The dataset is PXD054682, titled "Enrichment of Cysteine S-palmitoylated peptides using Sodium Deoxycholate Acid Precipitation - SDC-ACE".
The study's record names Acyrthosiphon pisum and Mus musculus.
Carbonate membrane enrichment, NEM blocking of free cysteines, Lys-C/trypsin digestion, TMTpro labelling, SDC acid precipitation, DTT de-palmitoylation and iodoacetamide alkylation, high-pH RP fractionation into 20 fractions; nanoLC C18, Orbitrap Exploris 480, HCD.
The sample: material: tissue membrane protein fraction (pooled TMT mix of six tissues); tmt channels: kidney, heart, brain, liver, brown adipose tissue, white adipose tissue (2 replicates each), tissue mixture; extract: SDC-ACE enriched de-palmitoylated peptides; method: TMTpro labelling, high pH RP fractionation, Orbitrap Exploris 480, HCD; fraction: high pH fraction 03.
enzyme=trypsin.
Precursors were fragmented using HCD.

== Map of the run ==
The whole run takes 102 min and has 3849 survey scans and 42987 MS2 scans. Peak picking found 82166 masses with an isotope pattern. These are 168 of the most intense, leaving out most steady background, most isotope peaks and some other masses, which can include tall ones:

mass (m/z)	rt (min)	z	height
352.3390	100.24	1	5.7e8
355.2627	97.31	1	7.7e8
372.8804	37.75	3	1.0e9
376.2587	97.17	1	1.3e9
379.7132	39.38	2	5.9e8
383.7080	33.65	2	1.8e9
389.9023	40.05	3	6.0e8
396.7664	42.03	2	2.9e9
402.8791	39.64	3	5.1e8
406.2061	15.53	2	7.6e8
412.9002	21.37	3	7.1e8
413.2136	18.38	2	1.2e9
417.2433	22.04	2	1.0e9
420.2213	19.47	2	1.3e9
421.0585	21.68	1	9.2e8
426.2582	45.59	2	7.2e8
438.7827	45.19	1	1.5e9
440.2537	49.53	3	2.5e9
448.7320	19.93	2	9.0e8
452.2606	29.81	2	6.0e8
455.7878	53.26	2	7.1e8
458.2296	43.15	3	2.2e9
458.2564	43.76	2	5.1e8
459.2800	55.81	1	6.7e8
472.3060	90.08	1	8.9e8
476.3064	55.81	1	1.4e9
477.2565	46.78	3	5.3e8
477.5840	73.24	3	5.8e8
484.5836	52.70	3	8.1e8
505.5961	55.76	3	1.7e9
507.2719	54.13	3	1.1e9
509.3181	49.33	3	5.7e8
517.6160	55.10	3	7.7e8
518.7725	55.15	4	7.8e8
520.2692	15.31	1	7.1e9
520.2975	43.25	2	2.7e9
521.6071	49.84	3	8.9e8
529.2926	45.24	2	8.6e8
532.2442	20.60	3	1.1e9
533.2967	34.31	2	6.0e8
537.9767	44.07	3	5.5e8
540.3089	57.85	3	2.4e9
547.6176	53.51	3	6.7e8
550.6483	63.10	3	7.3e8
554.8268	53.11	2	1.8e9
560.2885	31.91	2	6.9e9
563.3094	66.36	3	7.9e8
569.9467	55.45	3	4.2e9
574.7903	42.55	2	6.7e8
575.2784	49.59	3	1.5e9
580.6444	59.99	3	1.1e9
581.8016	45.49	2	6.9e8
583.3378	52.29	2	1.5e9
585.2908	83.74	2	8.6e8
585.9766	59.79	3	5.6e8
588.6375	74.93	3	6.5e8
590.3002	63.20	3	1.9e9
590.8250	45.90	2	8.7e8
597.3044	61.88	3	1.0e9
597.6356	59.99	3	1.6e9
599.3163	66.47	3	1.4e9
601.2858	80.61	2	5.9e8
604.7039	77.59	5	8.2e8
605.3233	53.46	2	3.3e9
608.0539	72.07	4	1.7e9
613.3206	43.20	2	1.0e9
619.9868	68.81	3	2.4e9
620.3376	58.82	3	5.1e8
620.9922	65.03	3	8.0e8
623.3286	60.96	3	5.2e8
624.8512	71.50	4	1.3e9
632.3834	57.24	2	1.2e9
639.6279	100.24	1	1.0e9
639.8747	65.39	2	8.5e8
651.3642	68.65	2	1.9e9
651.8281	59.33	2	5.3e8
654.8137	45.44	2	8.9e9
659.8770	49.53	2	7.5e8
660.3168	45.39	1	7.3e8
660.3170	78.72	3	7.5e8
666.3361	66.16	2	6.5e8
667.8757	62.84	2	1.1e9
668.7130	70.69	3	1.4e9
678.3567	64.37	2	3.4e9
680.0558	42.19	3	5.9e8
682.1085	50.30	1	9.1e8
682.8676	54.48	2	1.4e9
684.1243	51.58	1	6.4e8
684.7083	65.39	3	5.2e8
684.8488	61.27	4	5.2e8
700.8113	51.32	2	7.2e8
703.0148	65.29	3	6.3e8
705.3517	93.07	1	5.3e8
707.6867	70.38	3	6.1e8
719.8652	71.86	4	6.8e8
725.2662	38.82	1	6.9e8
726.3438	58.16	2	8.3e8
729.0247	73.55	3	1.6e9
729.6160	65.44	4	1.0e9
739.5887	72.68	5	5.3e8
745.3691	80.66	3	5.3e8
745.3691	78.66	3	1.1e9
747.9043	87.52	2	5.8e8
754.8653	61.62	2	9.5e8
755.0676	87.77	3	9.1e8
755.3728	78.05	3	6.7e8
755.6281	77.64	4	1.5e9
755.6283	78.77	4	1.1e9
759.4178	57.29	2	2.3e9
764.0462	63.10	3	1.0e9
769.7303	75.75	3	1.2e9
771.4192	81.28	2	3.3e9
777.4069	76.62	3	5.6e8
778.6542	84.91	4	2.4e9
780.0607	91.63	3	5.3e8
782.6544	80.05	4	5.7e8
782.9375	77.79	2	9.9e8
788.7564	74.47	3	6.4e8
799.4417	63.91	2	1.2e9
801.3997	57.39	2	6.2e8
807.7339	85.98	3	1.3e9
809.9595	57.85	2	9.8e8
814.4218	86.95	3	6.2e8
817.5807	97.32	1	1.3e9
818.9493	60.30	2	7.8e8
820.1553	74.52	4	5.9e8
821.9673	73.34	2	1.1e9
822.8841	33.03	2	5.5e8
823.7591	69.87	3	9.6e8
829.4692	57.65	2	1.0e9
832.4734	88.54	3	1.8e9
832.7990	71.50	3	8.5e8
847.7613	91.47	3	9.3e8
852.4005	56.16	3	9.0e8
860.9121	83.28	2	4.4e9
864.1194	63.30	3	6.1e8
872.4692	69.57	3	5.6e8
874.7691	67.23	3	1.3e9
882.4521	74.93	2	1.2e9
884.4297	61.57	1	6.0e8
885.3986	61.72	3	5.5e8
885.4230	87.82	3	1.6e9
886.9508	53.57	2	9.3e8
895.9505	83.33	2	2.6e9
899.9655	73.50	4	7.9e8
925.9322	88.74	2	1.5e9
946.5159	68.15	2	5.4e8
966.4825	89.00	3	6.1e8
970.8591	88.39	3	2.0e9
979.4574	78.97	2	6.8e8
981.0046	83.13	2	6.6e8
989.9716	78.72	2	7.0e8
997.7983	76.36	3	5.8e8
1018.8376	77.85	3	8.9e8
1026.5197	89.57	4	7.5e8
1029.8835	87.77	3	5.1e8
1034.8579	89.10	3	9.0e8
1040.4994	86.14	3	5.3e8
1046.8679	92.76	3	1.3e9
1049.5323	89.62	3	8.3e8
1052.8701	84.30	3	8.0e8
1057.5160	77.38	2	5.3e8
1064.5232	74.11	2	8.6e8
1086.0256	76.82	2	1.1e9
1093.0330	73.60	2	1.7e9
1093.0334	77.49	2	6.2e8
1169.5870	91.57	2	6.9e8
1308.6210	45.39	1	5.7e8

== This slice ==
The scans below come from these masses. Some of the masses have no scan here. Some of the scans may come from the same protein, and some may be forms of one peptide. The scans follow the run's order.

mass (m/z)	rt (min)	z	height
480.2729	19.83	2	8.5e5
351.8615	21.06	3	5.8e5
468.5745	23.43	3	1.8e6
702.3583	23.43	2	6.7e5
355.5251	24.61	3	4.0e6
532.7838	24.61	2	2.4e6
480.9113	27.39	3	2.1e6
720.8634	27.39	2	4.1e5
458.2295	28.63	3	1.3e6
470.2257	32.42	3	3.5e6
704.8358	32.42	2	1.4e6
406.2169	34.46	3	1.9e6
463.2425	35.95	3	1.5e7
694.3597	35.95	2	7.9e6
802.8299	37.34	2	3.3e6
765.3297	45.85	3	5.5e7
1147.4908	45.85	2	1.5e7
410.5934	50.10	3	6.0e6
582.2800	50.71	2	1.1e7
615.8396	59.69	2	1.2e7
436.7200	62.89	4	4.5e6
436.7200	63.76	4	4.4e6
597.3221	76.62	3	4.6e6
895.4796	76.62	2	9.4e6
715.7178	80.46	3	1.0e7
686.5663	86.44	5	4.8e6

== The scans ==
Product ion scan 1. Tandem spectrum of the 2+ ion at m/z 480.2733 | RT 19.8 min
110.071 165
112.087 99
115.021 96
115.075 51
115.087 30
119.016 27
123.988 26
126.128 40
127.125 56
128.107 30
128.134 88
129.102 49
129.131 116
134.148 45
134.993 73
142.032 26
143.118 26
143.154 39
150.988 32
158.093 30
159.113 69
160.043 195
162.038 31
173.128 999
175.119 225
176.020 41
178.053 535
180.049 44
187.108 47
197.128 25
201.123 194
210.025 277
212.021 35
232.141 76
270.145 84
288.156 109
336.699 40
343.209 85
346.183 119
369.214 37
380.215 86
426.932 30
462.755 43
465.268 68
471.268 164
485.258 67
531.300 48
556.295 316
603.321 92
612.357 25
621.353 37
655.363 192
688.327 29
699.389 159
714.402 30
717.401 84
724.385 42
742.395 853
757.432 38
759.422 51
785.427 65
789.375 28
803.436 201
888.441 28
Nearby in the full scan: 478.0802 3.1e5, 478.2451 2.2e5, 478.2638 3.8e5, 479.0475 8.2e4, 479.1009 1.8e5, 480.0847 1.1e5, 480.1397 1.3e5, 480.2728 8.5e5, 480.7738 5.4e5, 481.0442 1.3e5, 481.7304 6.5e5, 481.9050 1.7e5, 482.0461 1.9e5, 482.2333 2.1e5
Putative peptide: SISVARGGGR (99%)
Source protein: Keratin, type II cytoskeletal 1 (KRT1, P04264, Homo sapiens) (or a close relative), a common contaminant
Annotated peaks: 175.119 y1, 232.141 y2, 346.183 y4, 336.699 y7^2+, 759.422 y8, 380.215 y8^2+, 201.123 b2, 288.156 b3, 785.427 b9, 158.093 y1-NH3, 485.258 y5-NH3, 556.295 y6-NH3, 655.363 y7-NH3, 742.395 y8-NH3, 270.145 b3-H2O, 369.214 b4-H2O, 173.128 a2, 757.432 a9, 471.268 p-H2O^2+, 159.113 internal SV-CO, 187.108 internal SV, 112.087 Imm-R-NH3

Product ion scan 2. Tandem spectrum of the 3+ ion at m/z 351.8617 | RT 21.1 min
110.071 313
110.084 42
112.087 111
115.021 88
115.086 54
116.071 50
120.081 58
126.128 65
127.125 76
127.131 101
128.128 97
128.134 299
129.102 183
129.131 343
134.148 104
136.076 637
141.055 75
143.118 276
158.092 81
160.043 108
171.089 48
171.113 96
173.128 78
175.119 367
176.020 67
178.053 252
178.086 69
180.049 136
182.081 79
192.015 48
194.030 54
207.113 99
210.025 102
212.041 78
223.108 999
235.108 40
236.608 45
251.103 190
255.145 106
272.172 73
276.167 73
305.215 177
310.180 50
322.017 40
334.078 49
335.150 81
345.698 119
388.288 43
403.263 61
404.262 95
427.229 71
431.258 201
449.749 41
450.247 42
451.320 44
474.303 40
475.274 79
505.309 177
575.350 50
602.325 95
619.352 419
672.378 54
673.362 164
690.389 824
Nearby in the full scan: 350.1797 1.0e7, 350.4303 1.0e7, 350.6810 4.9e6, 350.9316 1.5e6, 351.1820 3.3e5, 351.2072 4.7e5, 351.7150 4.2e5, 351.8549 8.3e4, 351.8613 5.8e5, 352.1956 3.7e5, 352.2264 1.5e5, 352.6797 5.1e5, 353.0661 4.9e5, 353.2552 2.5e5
Putative peptide: ISYANTKTR (99%)
Source protein: Large ribosomal subunit protein uL4m (Mrpl4, Q9DCU6)
Annotated peaks: 175.119 y1, 276.167 y2, 404.262 y3, 505.309 y4, 619.352 y5, 310.180 y5^2+, 690.389 y6, 345.698 y6^2+, 427.229 y7^2+, 158.092 y1-NH3, 602.325 y5-NH3, 672.378 y6-H2O, 673.362 y6-NH3, 173.128 a2, 112.087 Imm-R-NH3, 136.076 Imm-Y

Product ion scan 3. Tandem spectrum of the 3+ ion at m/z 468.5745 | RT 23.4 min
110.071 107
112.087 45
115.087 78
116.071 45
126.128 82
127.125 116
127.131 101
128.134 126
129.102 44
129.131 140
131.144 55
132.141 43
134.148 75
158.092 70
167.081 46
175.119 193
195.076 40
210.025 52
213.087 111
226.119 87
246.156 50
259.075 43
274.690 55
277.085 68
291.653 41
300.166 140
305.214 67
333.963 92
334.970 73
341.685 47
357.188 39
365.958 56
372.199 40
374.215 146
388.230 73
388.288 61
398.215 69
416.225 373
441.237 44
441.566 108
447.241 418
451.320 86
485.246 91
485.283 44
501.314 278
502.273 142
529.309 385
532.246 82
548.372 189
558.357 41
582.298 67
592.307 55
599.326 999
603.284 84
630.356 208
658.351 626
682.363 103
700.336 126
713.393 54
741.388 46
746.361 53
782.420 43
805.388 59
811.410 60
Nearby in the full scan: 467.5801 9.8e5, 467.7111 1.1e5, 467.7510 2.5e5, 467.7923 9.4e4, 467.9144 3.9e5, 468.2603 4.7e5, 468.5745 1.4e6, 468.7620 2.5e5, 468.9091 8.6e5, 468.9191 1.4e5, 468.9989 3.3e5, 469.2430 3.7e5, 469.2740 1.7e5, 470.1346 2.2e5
Putative peptide: RASTIEM(ox)PQQAR (99%)
Source protein: Phospholamban (Pln, P61014)
Annotated peaks: 175.119 y1, 246.156 y2, 374.215 y3, 502.273 y4, 599.326 y5, 300.166 y5^2+, 746.361 y6, 158.092 b3^2+, 416.225 b4, 529.309 b5, 658.351 b6, 805.388 b7, 357.188 y3-NH3, 485.246 y4-NH3, 582.298 y5-NH3, 291.653 y5-NH3^2+, 682.363 y6-CH4SO, 811.410 y7-CH4SO, 398.215 b4-H2O, 741.388 b7-CH4SO, 388.230 a4, 501.314 a5, 630.356 a6, 447.241 p-CH4SO^3+, 226.119 internal PQ, 259.075 internal EM(ox)-H2O, 277.085 internal EM(ox), 112.087 Imm-R-NH3

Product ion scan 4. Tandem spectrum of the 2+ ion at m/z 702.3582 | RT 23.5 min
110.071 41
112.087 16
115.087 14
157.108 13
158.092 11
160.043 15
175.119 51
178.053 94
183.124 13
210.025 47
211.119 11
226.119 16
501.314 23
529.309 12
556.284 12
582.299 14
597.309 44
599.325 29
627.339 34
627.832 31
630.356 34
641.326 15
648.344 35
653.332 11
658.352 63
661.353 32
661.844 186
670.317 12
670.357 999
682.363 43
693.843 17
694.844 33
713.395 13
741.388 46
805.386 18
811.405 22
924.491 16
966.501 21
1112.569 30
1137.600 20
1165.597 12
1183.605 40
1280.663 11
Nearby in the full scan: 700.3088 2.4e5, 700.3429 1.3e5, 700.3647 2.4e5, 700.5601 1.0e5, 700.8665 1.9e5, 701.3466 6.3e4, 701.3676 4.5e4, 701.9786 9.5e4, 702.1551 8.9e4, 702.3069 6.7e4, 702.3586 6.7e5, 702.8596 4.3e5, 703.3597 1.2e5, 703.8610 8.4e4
The same neutral mass as scan 3, in a different charge state and at about the same time. The peaks in common include scan 3's b5, b6, b7, y1 and y5.
Putative peptide: RASTIEM(ox)PQQAR (90%)
Source protein: Phospholamban (Pln, P61014)
Annotated peaks: 175.119 y1, 599.325 y5, 529.309 b5, 658.352 b6, 805.386 b7, 157.108 y1-H2O, 158.092 y1-NH3, 582.299 y5-NH3, 682.363 y6-CH4SO, 811.405 y7-CH4SO, 924.491 y8-CH4SO, 1112.569 y10-CH4SO, 1183.605 y11-CH4SO, 211.119 b2-NH3, 641.326 b6-NH3, 741.388 b7-CH4SO, 966.501 b9-CH4SO, 1165.597 b11-CH4SO, 501.314 a5, 630.356 a6, 670.357 p-CH4SO^2+, 693.843 p-NH3^2+, 112.087 Imm-R-NH3

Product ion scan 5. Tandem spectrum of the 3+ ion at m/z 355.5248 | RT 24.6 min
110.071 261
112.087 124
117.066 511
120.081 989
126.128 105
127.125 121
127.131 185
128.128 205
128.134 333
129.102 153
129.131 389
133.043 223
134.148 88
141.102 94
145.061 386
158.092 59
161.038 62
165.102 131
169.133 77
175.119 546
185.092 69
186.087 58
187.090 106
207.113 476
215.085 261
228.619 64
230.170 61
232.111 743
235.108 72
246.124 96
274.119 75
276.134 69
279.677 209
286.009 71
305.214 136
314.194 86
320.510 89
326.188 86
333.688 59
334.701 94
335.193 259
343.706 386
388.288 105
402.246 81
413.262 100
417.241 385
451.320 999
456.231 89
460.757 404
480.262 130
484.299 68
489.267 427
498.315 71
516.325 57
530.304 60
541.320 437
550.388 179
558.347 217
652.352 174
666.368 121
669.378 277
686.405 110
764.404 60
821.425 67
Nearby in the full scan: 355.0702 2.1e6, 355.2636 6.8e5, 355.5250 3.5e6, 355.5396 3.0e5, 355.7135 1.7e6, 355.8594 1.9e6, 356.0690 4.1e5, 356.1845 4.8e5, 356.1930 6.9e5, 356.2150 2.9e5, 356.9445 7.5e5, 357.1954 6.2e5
Putative peptide: SGSFQGAVRR (99%)
Source protein: Calcium-transporting ATPase (Atp2b3, A2ALL9)
Annotated peaks: 175.119 y1, 558.347 y5, 279.677 y5^2+, 686.405 y6, 343.706 y6^2+, 417.241 y7^2+, 460.757 y8^2+, 489.267 y9^2+, 145.061 b2, 158.092 y1-NH3, 314.194 y2-NH3, 413.262 y3-NH3, 484.299 y4-NH3, 541.320 y5-NH3, 669.378 y6-NH3, 335.193 y6-NH3^2+, 480.262 y9-H2O^2+, 117.066 a2, 186.087 internal QG, 207.113 internal SF-CO, 235.108 internal SF, 276.134 internal FQ, 112.087 Imm-R-NH3, 120.081 Imm-F

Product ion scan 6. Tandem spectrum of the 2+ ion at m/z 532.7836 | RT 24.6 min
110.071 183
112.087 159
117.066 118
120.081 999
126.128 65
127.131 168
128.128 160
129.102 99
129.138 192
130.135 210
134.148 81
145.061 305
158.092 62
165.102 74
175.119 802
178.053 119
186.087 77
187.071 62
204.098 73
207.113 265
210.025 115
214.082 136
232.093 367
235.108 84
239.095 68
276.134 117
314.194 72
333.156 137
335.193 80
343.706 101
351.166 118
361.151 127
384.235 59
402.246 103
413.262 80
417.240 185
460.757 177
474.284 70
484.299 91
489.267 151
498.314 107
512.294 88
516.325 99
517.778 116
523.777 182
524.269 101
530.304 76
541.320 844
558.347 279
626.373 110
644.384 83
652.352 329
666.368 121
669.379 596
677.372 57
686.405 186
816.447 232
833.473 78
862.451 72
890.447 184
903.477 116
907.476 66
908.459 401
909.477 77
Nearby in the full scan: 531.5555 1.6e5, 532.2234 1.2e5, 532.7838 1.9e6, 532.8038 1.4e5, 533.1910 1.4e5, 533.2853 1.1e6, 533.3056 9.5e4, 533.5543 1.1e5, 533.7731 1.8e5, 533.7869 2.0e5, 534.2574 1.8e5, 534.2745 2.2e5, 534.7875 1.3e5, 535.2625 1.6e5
Same neutral mass as scan 5, in a different charge state and at about the same time. The peaks in common include scan 5's b2, y1, y5, y6, y6^2+, y7^2+, y8^2+ and y9^2+.
Putative peptide: SGSFQGAVRR (99%)
Source protein: Calcium-transporting ATPase (Atp2b3, A2ALL9)
Annotated peaks: 175.119 y1, 558.347 y5, 686.405 y6, 343.706 y6^2+, 833.473 y7, 417.240 y7^2+, 460.757 y8^2+, 489.267 y9^2+, 145.061 b2, 232.093 b3, 890.447 b9, 158.092 y1-NH3, 314.194 y2-NH3, 413.262 y3-NH3, 484.299 y4-NH3, 541.320 y5-NH3, 669.379 y6-NH3, 335.193 y6-NH3^2+, 816.447 y7-NH3, 903.477 y8-NH3, 214.082 b3-H2O, 361.151 b4-H2O, 117.066 a2, 204.098 a3, 862.451 a9, 523.777 p-H2O^2+, 524.269 p-NH3^2+, 186.087 internal QG, 207.113 internal SF-CO, 235.108 internal SF, 276.134 internal FQ, 333.156 internal FQG, 384.235 internal GAVR, 112.087 Imm-R-NH3, 120.081 Imm-F

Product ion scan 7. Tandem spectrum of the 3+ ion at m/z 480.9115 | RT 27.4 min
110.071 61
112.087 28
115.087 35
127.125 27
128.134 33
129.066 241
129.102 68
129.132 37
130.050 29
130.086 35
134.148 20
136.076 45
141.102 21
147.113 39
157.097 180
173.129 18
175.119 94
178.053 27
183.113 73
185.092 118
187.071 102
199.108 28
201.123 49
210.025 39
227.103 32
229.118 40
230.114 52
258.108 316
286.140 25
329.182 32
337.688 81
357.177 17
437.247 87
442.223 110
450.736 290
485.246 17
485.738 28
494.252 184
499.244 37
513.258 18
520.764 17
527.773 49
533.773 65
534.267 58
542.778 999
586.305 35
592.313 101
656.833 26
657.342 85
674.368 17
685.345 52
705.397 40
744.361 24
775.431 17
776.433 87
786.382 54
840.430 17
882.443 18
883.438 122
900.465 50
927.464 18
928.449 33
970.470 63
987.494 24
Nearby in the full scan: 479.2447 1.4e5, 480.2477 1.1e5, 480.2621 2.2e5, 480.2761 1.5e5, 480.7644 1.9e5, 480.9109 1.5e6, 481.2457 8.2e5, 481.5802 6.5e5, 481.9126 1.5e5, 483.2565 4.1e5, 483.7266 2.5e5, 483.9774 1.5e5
Putative peptide: AGEVPSPEAGRNTR (99%)
Source protein: Mitochondrial fission process protein 1 (Mtfp1, Q9CRB8)
Annotated peaks: 175.119 y1, 674.368 y6, 337.688 y6^2+, 900.465 y8, 450.736 y8^2+, 987.494 y9, 494.252 y9^2+, 542.778 y10^2+, 592.313 y11^2+, 656.833 y12^2+, 685.345 y13^2+, 129.066 b2, 258.108 b3, 357.177 b4, 586.305 y5-NH3, 657.342 y6-NH3, 786.382 y7-NH3, 883.438 y8-NH3, 442.223 y8-NH3^2+, 970.470 y9-NH3, 485.246 y9-H2O^2+, 485.738 y9-NH3^2+, 533.773 y10-H2O^2+, 534.267 y10-NH3^2+, 230.114 a3, 329.182 a4, 157.097 internal PS-CO, 185.092 internal PS, 187.071 internal GE, 199.108 internal PE-CO, 201.123 internal EV-CO, 227.103 internal PE, 229.118 internal EV, 286.140 internal GEV, 112.087 Imm-R-NH3

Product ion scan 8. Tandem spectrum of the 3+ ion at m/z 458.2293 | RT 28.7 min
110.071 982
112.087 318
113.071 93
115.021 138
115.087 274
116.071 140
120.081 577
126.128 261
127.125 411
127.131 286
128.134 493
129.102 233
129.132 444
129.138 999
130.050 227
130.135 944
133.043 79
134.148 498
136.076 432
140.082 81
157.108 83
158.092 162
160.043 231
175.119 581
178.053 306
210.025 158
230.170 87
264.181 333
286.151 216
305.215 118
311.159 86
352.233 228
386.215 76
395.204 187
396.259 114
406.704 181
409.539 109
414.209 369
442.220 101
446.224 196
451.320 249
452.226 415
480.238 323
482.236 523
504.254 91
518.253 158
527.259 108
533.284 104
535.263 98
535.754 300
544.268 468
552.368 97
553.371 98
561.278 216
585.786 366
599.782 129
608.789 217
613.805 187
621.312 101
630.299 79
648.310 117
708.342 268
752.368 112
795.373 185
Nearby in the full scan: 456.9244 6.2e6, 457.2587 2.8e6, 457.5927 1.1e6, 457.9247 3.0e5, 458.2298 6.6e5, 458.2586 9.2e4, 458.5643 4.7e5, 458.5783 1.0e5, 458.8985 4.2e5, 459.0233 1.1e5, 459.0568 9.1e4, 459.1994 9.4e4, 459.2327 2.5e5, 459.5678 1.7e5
Putative peptide: (ac)-SRQFSSRSGYR (99%)
Source protein: Keratin, type II cytoskeletal 1 (KRT1, P04264, Homo sapiens) (or a close relative), a common contaminant
Annotated peaks: 175.119 y1, 395.204 y3, 482.236 y4, 406.704 y7^2+, 480.238 y8^2+, 544.268 y9^2+, 130.050 b1, 286.151 b2, 414.209 b3, 561.278 b4, 648.310 b5, 446.224 b7^2+, 518.253 b9^2+, 599.782 b10^2+, 157.108 y1-H2O, 158.092 y1-NH3, 621.312 y5-NH3, 311.159 y5-NH3^2+, 708.342 y6-NH3, 795.373 y7-NH3, 535.263 y9-H2O^2+, 535.754 y9-NH3^2+, 613.805 y10-NH3^2+, 630.299 b5-H2O, 386.215 a3, 533.284 a4, 452.226 p-H2O^3+, 112.087 Imm-R-NH3, 120.081 Imm-F, 136.076 Imm-Y

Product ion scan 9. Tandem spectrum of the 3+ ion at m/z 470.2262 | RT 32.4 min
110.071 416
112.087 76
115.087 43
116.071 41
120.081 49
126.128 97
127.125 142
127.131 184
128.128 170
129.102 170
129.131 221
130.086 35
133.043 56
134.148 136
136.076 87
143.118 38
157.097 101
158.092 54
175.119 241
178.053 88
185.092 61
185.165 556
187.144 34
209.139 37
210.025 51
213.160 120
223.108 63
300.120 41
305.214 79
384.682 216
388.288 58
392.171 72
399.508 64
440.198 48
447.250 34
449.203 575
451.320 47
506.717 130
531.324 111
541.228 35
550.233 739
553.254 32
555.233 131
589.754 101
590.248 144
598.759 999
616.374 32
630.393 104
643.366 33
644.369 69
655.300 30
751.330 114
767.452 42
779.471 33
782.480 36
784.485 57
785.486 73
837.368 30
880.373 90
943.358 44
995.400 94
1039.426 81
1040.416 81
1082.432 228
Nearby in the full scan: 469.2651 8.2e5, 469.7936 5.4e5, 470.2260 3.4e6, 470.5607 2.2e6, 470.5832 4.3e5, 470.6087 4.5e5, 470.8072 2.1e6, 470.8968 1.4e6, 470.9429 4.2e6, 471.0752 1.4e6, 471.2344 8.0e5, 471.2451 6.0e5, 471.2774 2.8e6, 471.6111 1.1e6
Putative peptide: VLPSDEGRYGC(cam)R (99%)
Source protein: Butyrophilin-like protein 9 (Btnl9, Q8BJE2)
Annotated peaks: 175.119 y1, 392.171 y3, 555.233 y4, 384.682 y6^2+, 449.203 y7^2+, 506.717 y8^2+, 550.233 y9^2+, 598.759 y10^2+, 399.508 y10^3+, 655.300 y11^2+, 213.160 b2, 158.092 y1-NH3, 751.330 y6-NH3, 880.373 y7-NH3, 440.198 y7-H2O^2+, 995.400 y8-NH3, 1082.432 y9-NH3, 541.228 y9-H2O^2+, 589.754 y10-H2O^2+, 590.248 y10-NH3^2+, 185.165 a2, 157.097 internal PS-CO, 185.092 internal PS, 300.120 internal PSD, 112.087 Imm-R-NH3, 133.043 Imm-C(cam), 136.076 Imm-Y

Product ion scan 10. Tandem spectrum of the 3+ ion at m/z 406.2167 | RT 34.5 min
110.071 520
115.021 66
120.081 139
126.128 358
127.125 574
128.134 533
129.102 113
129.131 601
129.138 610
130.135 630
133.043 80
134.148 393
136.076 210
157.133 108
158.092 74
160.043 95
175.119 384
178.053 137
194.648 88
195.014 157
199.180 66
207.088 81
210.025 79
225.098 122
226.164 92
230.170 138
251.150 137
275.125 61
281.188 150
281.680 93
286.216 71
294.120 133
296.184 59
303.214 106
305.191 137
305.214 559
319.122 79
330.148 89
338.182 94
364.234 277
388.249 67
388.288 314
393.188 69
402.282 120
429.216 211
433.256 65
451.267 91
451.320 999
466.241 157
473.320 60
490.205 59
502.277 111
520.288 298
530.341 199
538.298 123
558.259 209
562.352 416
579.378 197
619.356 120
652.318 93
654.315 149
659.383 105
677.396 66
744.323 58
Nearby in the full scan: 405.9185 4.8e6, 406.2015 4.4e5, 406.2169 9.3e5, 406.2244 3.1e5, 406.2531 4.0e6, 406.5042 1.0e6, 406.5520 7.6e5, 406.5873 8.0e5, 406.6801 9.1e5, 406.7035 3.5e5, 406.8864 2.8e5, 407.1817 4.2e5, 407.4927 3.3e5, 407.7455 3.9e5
Putative peptide: NTENVEGAVRK (45%)
Source protein: Sushi, von Willebrand factor type A, EGF and pentraxin domain-containing protein 1 (A0A8R2JRF7, Acyrthosiphon pisum), if the peptide is right
Annotated peaks: 303.214 y2, 402.282 y3, 473.320 y4, 530.341 y5, 659.383 y6, 744.323 b7, 129.102 y1-H2O

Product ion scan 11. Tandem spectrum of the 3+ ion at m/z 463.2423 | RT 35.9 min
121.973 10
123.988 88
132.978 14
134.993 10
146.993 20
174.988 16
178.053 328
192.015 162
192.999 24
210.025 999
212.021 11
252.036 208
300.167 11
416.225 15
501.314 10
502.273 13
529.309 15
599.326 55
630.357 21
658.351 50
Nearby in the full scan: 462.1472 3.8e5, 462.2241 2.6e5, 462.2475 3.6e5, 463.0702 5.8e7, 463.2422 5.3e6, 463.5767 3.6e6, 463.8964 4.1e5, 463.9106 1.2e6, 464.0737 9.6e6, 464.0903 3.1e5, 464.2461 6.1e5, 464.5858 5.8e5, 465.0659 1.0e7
Relative to scan 3, this peptide measures about 16.00 Da lighter. Recurring here: that scan's b4, b5, b6, y4, y5 and y5^2+.
Putative peptide: RASTIEMPQQAR (90%)
Source protein: Phospholamban (Pln, P61014)
Annotated peaks: 502.273 y4, 599.326 y5, 300.167 y5^2+, 416.225 b4, 529.309 b5, 658.351 b6, 501.314 a5, 630.357 a6

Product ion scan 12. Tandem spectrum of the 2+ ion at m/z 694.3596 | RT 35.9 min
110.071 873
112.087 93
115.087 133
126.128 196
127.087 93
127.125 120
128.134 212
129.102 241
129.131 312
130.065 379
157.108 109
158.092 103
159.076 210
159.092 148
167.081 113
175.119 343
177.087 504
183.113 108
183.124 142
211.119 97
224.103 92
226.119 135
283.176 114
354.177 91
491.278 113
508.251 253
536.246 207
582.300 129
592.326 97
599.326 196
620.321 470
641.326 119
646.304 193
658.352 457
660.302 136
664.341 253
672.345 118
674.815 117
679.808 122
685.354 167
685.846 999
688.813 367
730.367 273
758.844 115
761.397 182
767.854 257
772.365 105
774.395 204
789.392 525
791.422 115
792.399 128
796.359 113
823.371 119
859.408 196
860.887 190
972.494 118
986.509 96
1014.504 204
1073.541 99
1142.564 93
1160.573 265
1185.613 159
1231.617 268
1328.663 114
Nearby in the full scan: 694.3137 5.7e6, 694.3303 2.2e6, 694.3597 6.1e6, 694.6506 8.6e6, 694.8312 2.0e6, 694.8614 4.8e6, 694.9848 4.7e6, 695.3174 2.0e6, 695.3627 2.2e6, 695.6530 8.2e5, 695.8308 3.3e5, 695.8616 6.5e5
Against scan 3, the neutral mass is about 16.00 Da lighter. The peaks in common include that scan's b6, y1 and y5. Shifted by that mass: that scan's b7 to 789.392, y6 to 730.367.
Putative peptide: RASTIEMPQQAR (99%)
Source protein: Phospholamban (Pln, P61014)
Annotated peaks: 175.119 y1, 599.326 y5, 730.367 y6, 859.408 y7, 972.494 y8, 1073.541 y9, 1160.573 y10, 1231.617 y11, 658.352 b6, 789.392 b7, 1014.504 b9, 1142.564 b10, 157.108 y1-H2O, 158.092 y1-NH3, 582.300 y5-NH3, 211.119 b2-NH3, 641.326 b6-NH3, 772.365 b7-NH3, 761.397 a7, 986.509 a9, 685.354 p-H2O^2+, 685.846 p-NH3^2+, 354.177 internal PQQ, 112.087 Imm-R-NH3

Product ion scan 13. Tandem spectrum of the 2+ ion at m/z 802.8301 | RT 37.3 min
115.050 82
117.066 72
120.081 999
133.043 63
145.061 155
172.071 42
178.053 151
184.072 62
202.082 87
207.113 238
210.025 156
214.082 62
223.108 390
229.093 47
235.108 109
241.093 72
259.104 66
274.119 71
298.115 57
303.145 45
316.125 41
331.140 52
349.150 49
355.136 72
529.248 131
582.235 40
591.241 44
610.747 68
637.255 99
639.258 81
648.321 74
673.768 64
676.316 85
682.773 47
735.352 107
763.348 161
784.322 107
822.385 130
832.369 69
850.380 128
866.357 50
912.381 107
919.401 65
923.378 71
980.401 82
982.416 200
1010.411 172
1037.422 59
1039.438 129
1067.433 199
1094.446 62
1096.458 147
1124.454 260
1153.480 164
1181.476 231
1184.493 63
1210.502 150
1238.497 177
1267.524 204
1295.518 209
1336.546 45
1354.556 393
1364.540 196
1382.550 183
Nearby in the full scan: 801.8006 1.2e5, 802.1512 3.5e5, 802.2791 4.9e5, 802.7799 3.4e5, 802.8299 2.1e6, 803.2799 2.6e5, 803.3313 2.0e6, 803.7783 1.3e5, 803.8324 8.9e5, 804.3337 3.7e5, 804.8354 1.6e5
Putative peptide: SGGGGGRFSSC(cam)GGGGGSFG (99%)
Source protein: Keratin, type II cytoskeletal 1 (KRT1, P04264, Homo sapiens) (or a close relative), a common contaminant
Annotated peaks: 223.108 y2, 145.061 b2, 202.082 b3, 259.104 b4, 316.125 b5, 529.248 b7, 676.316 b8, 763.348 b9, 850.380 b10, 1010.411 b11, 1067.433 b12, 1124.454 b13, 1181.476 b14, 591.241 b14^2+, 1238.497 b15, 1295.518 b16, 1382.550 b17, 349.150 y4-H2O, 184.072 b3-H2O, 241.093 b4-H2O, 298.115 b5-H2O, 355.136 b6-H2O, 832.369 b10-H2O, 582.235 b14-H2O^2+, 610.747 b15-H2O^2+, 639.258 b16-H2O^2+, 1364.540 b17-H2O, 682.773 b17-H2O^2+, 117.066 a2, 648.321 a8, 735.352 a9, 822.385 a10, 982.416 a11, 1039.438 a12, 1096.458 a13, 1153.480 a14, 1210.502 a15, 1267.524 a16, 1354.556 a17, 115.050 internal GG, 172.071 internal GGG, 207.113 internal FS-CO, 229.093 internal GGGG, 235.108 internal FS, 120.081 Imm-F, 133.043 Imm-C(cam)

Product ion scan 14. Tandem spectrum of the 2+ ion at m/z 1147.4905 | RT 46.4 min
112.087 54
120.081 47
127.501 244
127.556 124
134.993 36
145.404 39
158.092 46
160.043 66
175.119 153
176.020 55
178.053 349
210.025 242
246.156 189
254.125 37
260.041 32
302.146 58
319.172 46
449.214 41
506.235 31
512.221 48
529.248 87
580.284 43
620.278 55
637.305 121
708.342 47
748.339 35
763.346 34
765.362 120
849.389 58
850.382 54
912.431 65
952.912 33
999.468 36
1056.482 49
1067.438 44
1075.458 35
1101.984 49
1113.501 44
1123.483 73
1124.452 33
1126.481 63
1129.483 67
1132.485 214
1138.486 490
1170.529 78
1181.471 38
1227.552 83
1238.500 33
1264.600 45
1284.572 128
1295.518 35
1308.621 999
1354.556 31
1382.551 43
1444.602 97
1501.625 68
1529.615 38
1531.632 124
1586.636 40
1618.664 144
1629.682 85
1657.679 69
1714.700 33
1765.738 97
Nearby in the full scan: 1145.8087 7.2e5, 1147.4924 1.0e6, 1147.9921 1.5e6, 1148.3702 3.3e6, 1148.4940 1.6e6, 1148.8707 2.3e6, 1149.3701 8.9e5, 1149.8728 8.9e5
Relative to scan 13, the neutral mass is about 689.32 Da heavier. Shared peaks include scan 13's b9, b10, b12, b13, b14, b15, b16 and b17. Shifted by that mass: scan 13's y2 to 912.431 (y10 here).
Putative peptide: SGGGGGRFSSC(cam)GGGGGSFGAGGGFGSR (99%)
Source protein: Keratin, type II cytoskeletal 1 (KRT1, P04264, Homo sapiens) (or a close relative), a common contaminant
Annotated peaks: 175.119 y1, 319.172 y3, 580.284 y6, 637.305 y7, 708.342 y8, 765.362 y9, 912.431 y10, 999.468 y11, 1056.482 y12, 1113.501 y13, 1170.529 y14, 1227.552 y15, 1284.572 y16, 1444.602 y17, 1531.632 y18, 1618.664 y19, 1765.738 y20, 1075.458 y25^2+, 529.248 b7, 763.346 b9, 850.382 b10, 1067.438 b12, 1124.452 b13, 1181.471 b14, 1238.500 b15, 1295.518 b16, 1382.551 b17, 1529.615 b18, 1586.636 b19, 1657.679 b20, 1714.700 b21, 158.092 y1-NH3, 302.146 y3-NH3, 449.214 y4-NH3, 506.235 y5-NH3, 620.278 y7-NH3, 748.339 y9-NH3, 952.912 y21-NH3^2+, 512.221 b7-NH3, 1354.556 a17, 1501.625 a18, 1629.682 a20, 1138.486 p-H2O^2+, 112.087 Imm-R-NH3, 120.081 Imm-F

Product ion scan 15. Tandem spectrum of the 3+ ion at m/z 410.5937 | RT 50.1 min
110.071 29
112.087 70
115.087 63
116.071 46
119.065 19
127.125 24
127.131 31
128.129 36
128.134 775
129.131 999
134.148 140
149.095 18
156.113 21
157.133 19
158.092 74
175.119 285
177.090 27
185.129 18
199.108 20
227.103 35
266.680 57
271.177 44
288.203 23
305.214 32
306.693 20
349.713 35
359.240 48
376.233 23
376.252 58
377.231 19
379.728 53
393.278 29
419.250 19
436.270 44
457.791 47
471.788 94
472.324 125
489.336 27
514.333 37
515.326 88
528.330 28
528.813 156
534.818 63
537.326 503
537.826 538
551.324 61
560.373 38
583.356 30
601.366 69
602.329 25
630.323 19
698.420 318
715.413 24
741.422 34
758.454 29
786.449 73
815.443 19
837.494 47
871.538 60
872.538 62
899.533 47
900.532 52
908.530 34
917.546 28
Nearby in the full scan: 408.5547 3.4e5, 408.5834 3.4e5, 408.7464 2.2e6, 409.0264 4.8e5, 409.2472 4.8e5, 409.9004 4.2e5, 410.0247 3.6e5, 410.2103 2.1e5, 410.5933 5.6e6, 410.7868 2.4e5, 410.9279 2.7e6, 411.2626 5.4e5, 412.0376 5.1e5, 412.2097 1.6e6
Putative peptide: SLIVLTMLALR (75%)
Source protein: Butyrophilin-like protein 9 (Btnl9, Q8BJE2), if the peptide is right
Annotated peaks: 175.119 y1, 288.203 y2, 359.240 y3, 472.324 y4, 515.326 y9^2+, 758.454 b7, 871.538 b8, 158.092 y1-NH3, 271.177 y2-NH3, 899.533 y8-NH3, 112.087 Imm-R-NH3, 872.538 b8 isotope, 900.532 y8-NH3 isotope

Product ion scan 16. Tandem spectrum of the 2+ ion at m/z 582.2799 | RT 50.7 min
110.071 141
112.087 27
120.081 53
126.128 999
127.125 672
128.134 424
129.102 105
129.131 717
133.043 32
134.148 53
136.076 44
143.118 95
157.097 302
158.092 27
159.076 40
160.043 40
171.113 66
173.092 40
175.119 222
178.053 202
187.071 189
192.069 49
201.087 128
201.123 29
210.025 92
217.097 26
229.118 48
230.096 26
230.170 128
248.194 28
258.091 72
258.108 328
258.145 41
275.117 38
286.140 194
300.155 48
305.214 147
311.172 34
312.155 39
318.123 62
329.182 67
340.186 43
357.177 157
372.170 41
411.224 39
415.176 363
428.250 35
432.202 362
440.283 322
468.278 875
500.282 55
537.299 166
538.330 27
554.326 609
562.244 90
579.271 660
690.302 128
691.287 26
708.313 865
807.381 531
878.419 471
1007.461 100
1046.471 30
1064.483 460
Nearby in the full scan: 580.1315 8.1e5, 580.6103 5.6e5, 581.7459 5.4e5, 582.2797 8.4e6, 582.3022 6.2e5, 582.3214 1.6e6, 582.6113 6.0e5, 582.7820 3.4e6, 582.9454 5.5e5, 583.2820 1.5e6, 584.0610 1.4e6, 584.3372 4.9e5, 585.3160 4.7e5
Putative peptide: VGEAVEFPC(cam)R (99%)
Source protein: Butyrophilin-like protein 9 (Btnl9, Q8BJE2)
Annotated peaks: 175.119 y1, 432.202 y3, 579.271 y4, 708.313 y5, 807.381 y6, 878.419 y7, 1007.461 y8, 1064.483 y9, 157.097 b2, 286.140 b3, 357.177 b4, 158.092 y1-NH3, 318.123 y2-NH3, 415.176 y3-NH3, 562.244 y4-NH3, 690.302 y5-H2O, 691.287 y5-NH3, 1046.471 y9-H2O, 129.102 a2, 258.145 a3, 329.182 a4, 143.118 internal AV-CO, 159.076 internal GE-CO, 171.113 internal AV, 173.092 internal EA-CO, 187.071 internal GE, 201.087 internal EA, 201.123 internal VE-CO, 229.118 internal VE, 230.096 internal PC(cam)-CO, 258.091 internal PC(cam), 258.108 internal GEA, 300.155 internal EAV, 112.087 Imm-R-NH3, 120.081 Imm-F, 133.043 Imm-C(cam)

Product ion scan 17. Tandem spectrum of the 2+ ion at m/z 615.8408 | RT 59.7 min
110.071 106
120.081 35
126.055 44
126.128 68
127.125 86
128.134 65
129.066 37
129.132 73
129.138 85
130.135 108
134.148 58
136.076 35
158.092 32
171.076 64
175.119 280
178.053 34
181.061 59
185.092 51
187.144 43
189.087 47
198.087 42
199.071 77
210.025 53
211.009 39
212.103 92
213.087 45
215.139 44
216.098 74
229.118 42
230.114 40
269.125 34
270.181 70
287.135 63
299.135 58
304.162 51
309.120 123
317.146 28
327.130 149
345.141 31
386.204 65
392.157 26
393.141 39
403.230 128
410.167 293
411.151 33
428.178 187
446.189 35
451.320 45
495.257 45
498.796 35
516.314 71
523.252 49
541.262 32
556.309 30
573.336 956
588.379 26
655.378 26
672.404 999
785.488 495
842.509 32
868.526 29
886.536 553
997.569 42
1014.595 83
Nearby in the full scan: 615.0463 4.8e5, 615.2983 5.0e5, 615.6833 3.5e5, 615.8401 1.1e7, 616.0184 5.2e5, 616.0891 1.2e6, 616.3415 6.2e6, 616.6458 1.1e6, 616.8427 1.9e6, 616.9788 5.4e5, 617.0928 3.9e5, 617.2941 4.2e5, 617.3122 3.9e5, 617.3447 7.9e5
Putative peptide: ESQTLVGIVER (99%)
Source protein: Chloride channel protein ClC-Ka (Clcnka, Q9WUB7)
Annotated peaks: 175.119 y1, 304.162 y2, 403.230 y3, 516.314 y4, 573.336 y5, 672.404 y6, 785.488 y7, 886.536 y8, 1014.595 y9, 345.141 b3, 446.189 b4, 158.092 y1-NH3, 287.135 y2-NH3, 386.204 y3-NH3, 556.309 y5-NH3, 655.378 y6-NH3, 868.526 y8-H2O, 997.569 y9-NH3, 498.796 y9-H2O^2+, 199.071 b2-H2O, 327.130 b3-H2O, 428.178 b4-H2O, 541.262 b5-H2O, 189.087 a2, 317.146 a3, 187.144 internal TL-CO, 198.087 internal SQ-H2O, 212.103 internal QT-H2O, 215.139 internal TL, 216.098 internal SQ, 229.118 internal VE, 230.114 internal QT, 270.181 internal LVG

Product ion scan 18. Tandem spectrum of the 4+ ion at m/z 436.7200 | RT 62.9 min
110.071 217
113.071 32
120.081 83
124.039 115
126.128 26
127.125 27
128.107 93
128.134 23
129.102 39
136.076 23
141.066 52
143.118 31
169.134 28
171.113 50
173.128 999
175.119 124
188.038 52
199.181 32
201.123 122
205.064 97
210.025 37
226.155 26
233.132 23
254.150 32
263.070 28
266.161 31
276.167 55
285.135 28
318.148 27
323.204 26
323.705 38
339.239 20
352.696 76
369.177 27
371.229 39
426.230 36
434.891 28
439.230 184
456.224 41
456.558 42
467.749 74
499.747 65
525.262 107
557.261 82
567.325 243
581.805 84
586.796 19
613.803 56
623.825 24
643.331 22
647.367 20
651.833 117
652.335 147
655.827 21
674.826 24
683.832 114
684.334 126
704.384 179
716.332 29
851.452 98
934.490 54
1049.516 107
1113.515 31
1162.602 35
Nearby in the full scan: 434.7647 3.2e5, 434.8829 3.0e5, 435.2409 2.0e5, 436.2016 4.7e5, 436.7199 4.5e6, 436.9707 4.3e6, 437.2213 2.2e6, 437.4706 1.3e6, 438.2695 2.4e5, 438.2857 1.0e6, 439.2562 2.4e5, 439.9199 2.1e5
Putative peptide: no reliable match

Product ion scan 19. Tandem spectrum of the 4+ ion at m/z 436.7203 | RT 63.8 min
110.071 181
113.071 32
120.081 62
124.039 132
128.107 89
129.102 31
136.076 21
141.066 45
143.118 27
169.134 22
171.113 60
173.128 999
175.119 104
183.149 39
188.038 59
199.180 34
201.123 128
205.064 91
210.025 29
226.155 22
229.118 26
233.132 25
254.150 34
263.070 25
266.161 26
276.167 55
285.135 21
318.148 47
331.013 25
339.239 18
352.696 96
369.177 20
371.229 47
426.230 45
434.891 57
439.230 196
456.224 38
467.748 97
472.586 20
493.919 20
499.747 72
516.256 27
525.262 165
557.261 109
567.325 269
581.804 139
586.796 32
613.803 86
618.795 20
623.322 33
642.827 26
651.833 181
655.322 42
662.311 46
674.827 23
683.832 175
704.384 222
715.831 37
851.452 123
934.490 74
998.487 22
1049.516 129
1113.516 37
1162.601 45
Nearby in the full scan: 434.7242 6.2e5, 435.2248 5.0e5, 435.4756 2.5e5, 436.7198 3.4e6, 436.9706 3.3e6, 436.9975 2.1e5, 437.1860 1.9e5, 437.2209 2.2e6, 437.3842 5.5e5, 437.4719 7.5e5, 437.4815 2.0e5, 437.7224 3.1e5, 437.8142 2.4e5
Putative peptide: no reliable match

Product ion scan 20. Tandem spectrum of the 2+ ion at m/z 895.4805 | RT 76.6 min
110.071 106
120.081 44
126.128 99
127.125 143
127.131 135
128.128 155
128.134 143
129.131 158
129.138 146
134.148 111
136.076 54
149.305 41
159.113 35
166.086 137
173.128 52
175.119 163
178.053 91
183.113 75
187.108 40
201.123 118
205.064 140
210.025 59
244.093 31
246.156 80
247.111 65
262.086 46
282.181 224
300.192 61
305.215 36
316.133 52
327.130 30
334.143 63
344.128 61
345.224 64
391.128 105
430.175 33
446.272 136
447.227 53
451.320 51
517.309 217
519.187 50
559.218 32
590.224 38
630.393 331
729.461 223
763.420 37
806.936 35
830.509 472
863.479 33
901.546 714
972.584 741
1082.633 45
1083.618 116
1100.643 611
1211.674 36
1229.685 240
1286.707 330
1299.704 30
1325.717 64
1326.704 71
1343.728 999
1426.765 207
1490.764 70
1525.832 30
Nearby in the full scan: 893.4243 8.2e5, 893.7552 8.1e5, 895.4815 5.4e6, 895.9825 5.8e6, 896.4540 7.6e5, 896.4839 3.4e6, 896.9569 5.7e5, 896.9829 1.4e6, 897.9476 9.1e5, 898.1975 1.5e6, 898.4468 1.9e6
Putative peptide: ISVM(ox)GGEQAATVLATVAR (99%)
Source protein: Methylcrotonoyl-CoA carboxylase beta chain, mitochondrial (Mccc2, Q3ULD5)
Annotated peaks: 175.119 y1, 246.156 y2, 345.224 y3, 446.272 y4, 517.309 y5, 630.393 y6, 729.461 y7, 830.509 y8, 901.546 y9, 972.584 y10, 1100.643 y11, 1229.685 y12, 1286.707 y13, 1343.728 y14, 1490.764 y15, 201.123 b2, 300.192 b3, 447.227 b4, 1082.633 y11-H2O, 1083.618 y11-NH3, 1211.674 y12-H2O, 1325.717 y14-H2O, 1326.704 y14-NH3, 1426.765 y15-CH4SO, 1525.832 y16-CH4SO, 183.113 b2-H2O, 282.181 b3-H2O, 173.128 a2, 863.479 p-CH4SO^2+, 159.113 internal SV-CO, 187.108 internal SV, 205.064 internal M(ox)G, 244.093 internal GGE, 247.111 internal VM(ox), 262.086 internal M(ox)GG, 316.133 internal SVM(ox)-H2O, 334.143 internal SVM(ox), 391.128 internal M(ox)GGE

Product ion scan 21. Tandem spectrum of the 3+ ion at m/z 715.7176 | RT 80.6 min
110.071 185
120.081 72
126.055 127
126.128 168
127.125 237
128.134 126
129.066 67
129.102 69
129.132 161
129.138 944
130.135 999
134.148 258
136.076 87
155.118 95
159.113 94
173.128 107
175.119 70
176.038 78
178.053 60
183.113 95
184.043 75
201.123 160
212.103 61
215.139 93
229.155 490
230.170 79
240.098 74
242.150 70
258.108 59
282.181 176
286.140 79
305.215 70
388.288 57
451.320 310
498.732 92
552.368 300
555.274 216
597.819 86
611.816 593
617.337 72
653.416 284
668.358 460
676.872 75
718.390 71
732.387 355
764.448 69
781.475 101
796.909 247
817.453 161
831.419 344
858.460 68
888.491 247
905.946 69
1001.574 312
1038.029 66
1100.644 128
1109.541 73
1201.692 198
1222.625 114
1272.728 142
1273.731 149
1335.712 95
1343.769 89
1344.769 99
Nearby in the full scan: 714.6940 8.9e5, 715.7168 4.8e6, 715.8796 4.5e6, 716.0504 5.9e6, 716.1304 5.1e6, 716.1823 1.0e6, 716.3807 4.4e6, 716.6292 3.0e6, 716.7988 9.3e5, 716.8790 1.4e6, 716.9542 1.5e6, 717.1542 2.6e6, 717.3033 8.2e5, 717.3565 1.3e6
Putative peptide: ISVMGGEQAATVLATVARDQK (90%)
Source protein: Methylcrotonoyl-CoA carboxylase beta chain, mitochondrial (Mccc2, Q3ULD5)
Annotated peaks: 617.337 y5, 817.453 y7, 888.491 y8, 1001.574 y9, 1100.644 y10, 1201.692 y11, 1272.728 y12, 1343.769 y13, 201.123 b2, 129.102 y1-H2O, 183.113 b2-H2O, 282.181 b3-H2O, 173.128 a2, 1273.731 y12 isotope, 1344.769 y13 isotope

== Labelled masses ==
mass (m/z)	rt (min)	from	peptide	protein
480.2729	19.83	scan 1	SISVARGGGR	KRT1 of Homo sapiens (or a close relative), a contaminant
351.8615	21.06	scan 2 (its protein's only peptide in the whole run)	ISYANTKTR	Mrpl4 (rests on one peptide)
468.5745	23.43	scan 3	RASTIEM(ox)PQQAR	Pln
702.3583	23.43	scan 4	RASTIEM(ox)PQQAR	Pln
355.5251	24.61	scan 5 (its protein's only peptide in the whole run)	SGSFQGAVRR	Atp2b3 (rests on one peptide)
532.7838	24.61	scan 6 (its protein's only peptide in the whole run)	SGSFQGAVRR	Atp2b3 (rests on one peptide)
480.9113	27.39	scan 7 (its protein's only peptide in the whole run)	AGEVPSPEAGRNTR	Mtfp1 (rests on one peptide)
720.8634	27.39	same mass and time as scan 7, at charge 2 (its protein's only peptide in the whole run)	AGEVPSPEAGRNTR	Mtfp1 (rests on one peptide)
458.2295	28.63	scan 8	(ac)-SRQFSSRSGYR	KRT1 of Homo sapiens (or a close relative), a contaminant
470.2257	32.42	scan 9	VLPSDEGRYGC(cam)R	Btnl9
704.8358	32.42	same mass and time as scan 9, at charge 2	VLPSDEGRYGC(cam)R	Btnl9
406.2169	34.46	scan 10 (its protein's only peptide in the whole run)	NTENVEGAVRK (only a guess)	Sushi, von Willebrand factor type A, EGF and pentraxin domain-containing protein 1 (A0A8R2JRF7), if the peptide is right (rests on one peptide)
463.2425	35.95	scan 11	RASTIEMPQQAR	Pln
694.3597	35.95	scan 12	RASTIEMPQQAR	Pln
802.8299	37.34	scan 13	SGGGGGRFSSC(cam)GGGGGSFG	KRT1 of Homo sapiens (or a close relative), a contaminant
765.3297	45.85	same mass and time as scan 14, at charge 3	SGGGGGRFSSC(cam)GGGGGSFGAGGGFGSR	KRT1 of Homo sapiens (or a close relative), a contaminant
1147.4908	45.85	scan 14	SGGGGGRFSSC(cam)GGGGGSFGAGGGFGSR	KRT1 of Homo sapiens (or a close relative), a contaminant
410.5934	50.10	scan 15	SLIVLTMLALR (uncertain)	Btnl9, if the peptide is right
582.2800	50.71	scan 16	VGEAVEFPC(cam)R	Btnl9
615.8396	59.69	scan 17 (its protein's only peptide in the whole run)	ESQTLVGIVER	Clcnka (rests on one peptide)
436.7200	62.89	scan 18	not assigned	-
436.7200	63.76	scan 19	not assigned	-
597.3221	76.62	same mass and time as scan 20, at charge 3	ISVM(ox)GGEQAATVLATVAR	Mccc2
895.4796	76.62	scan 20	ISVM(ox)GGEQAATVLATVAR	Mccc2
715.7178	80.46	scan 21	ISVMGGEQAATVLATVARDQK	Mccc2
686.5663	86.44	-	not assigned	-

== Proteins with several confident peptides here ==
- Scans 1, 8, 13 and 14: 4 peptides of Keratin, type II cytoskeletal 1 (KRT1, P04264, Homo sapiens), a common contaminant. These scans cover residues 2-12, 39-65 and 77-86 of its 644 residues.
- Scans 9 and 16: 2 peptides of Butyrophilin-like protein 9 (Btnl9, Q8BJE2). These scans cover residues 51-60 and 123-134 of its 536 residues. Scan 15 may belong here too.
- Scans 20 and 21: 2 peptides of Methylcrotonoyl-CoA carboxylase beta chain, mitochondrial (Mccc2, Q3ULD5). These scans cover residues 470-490 of its 563 residues.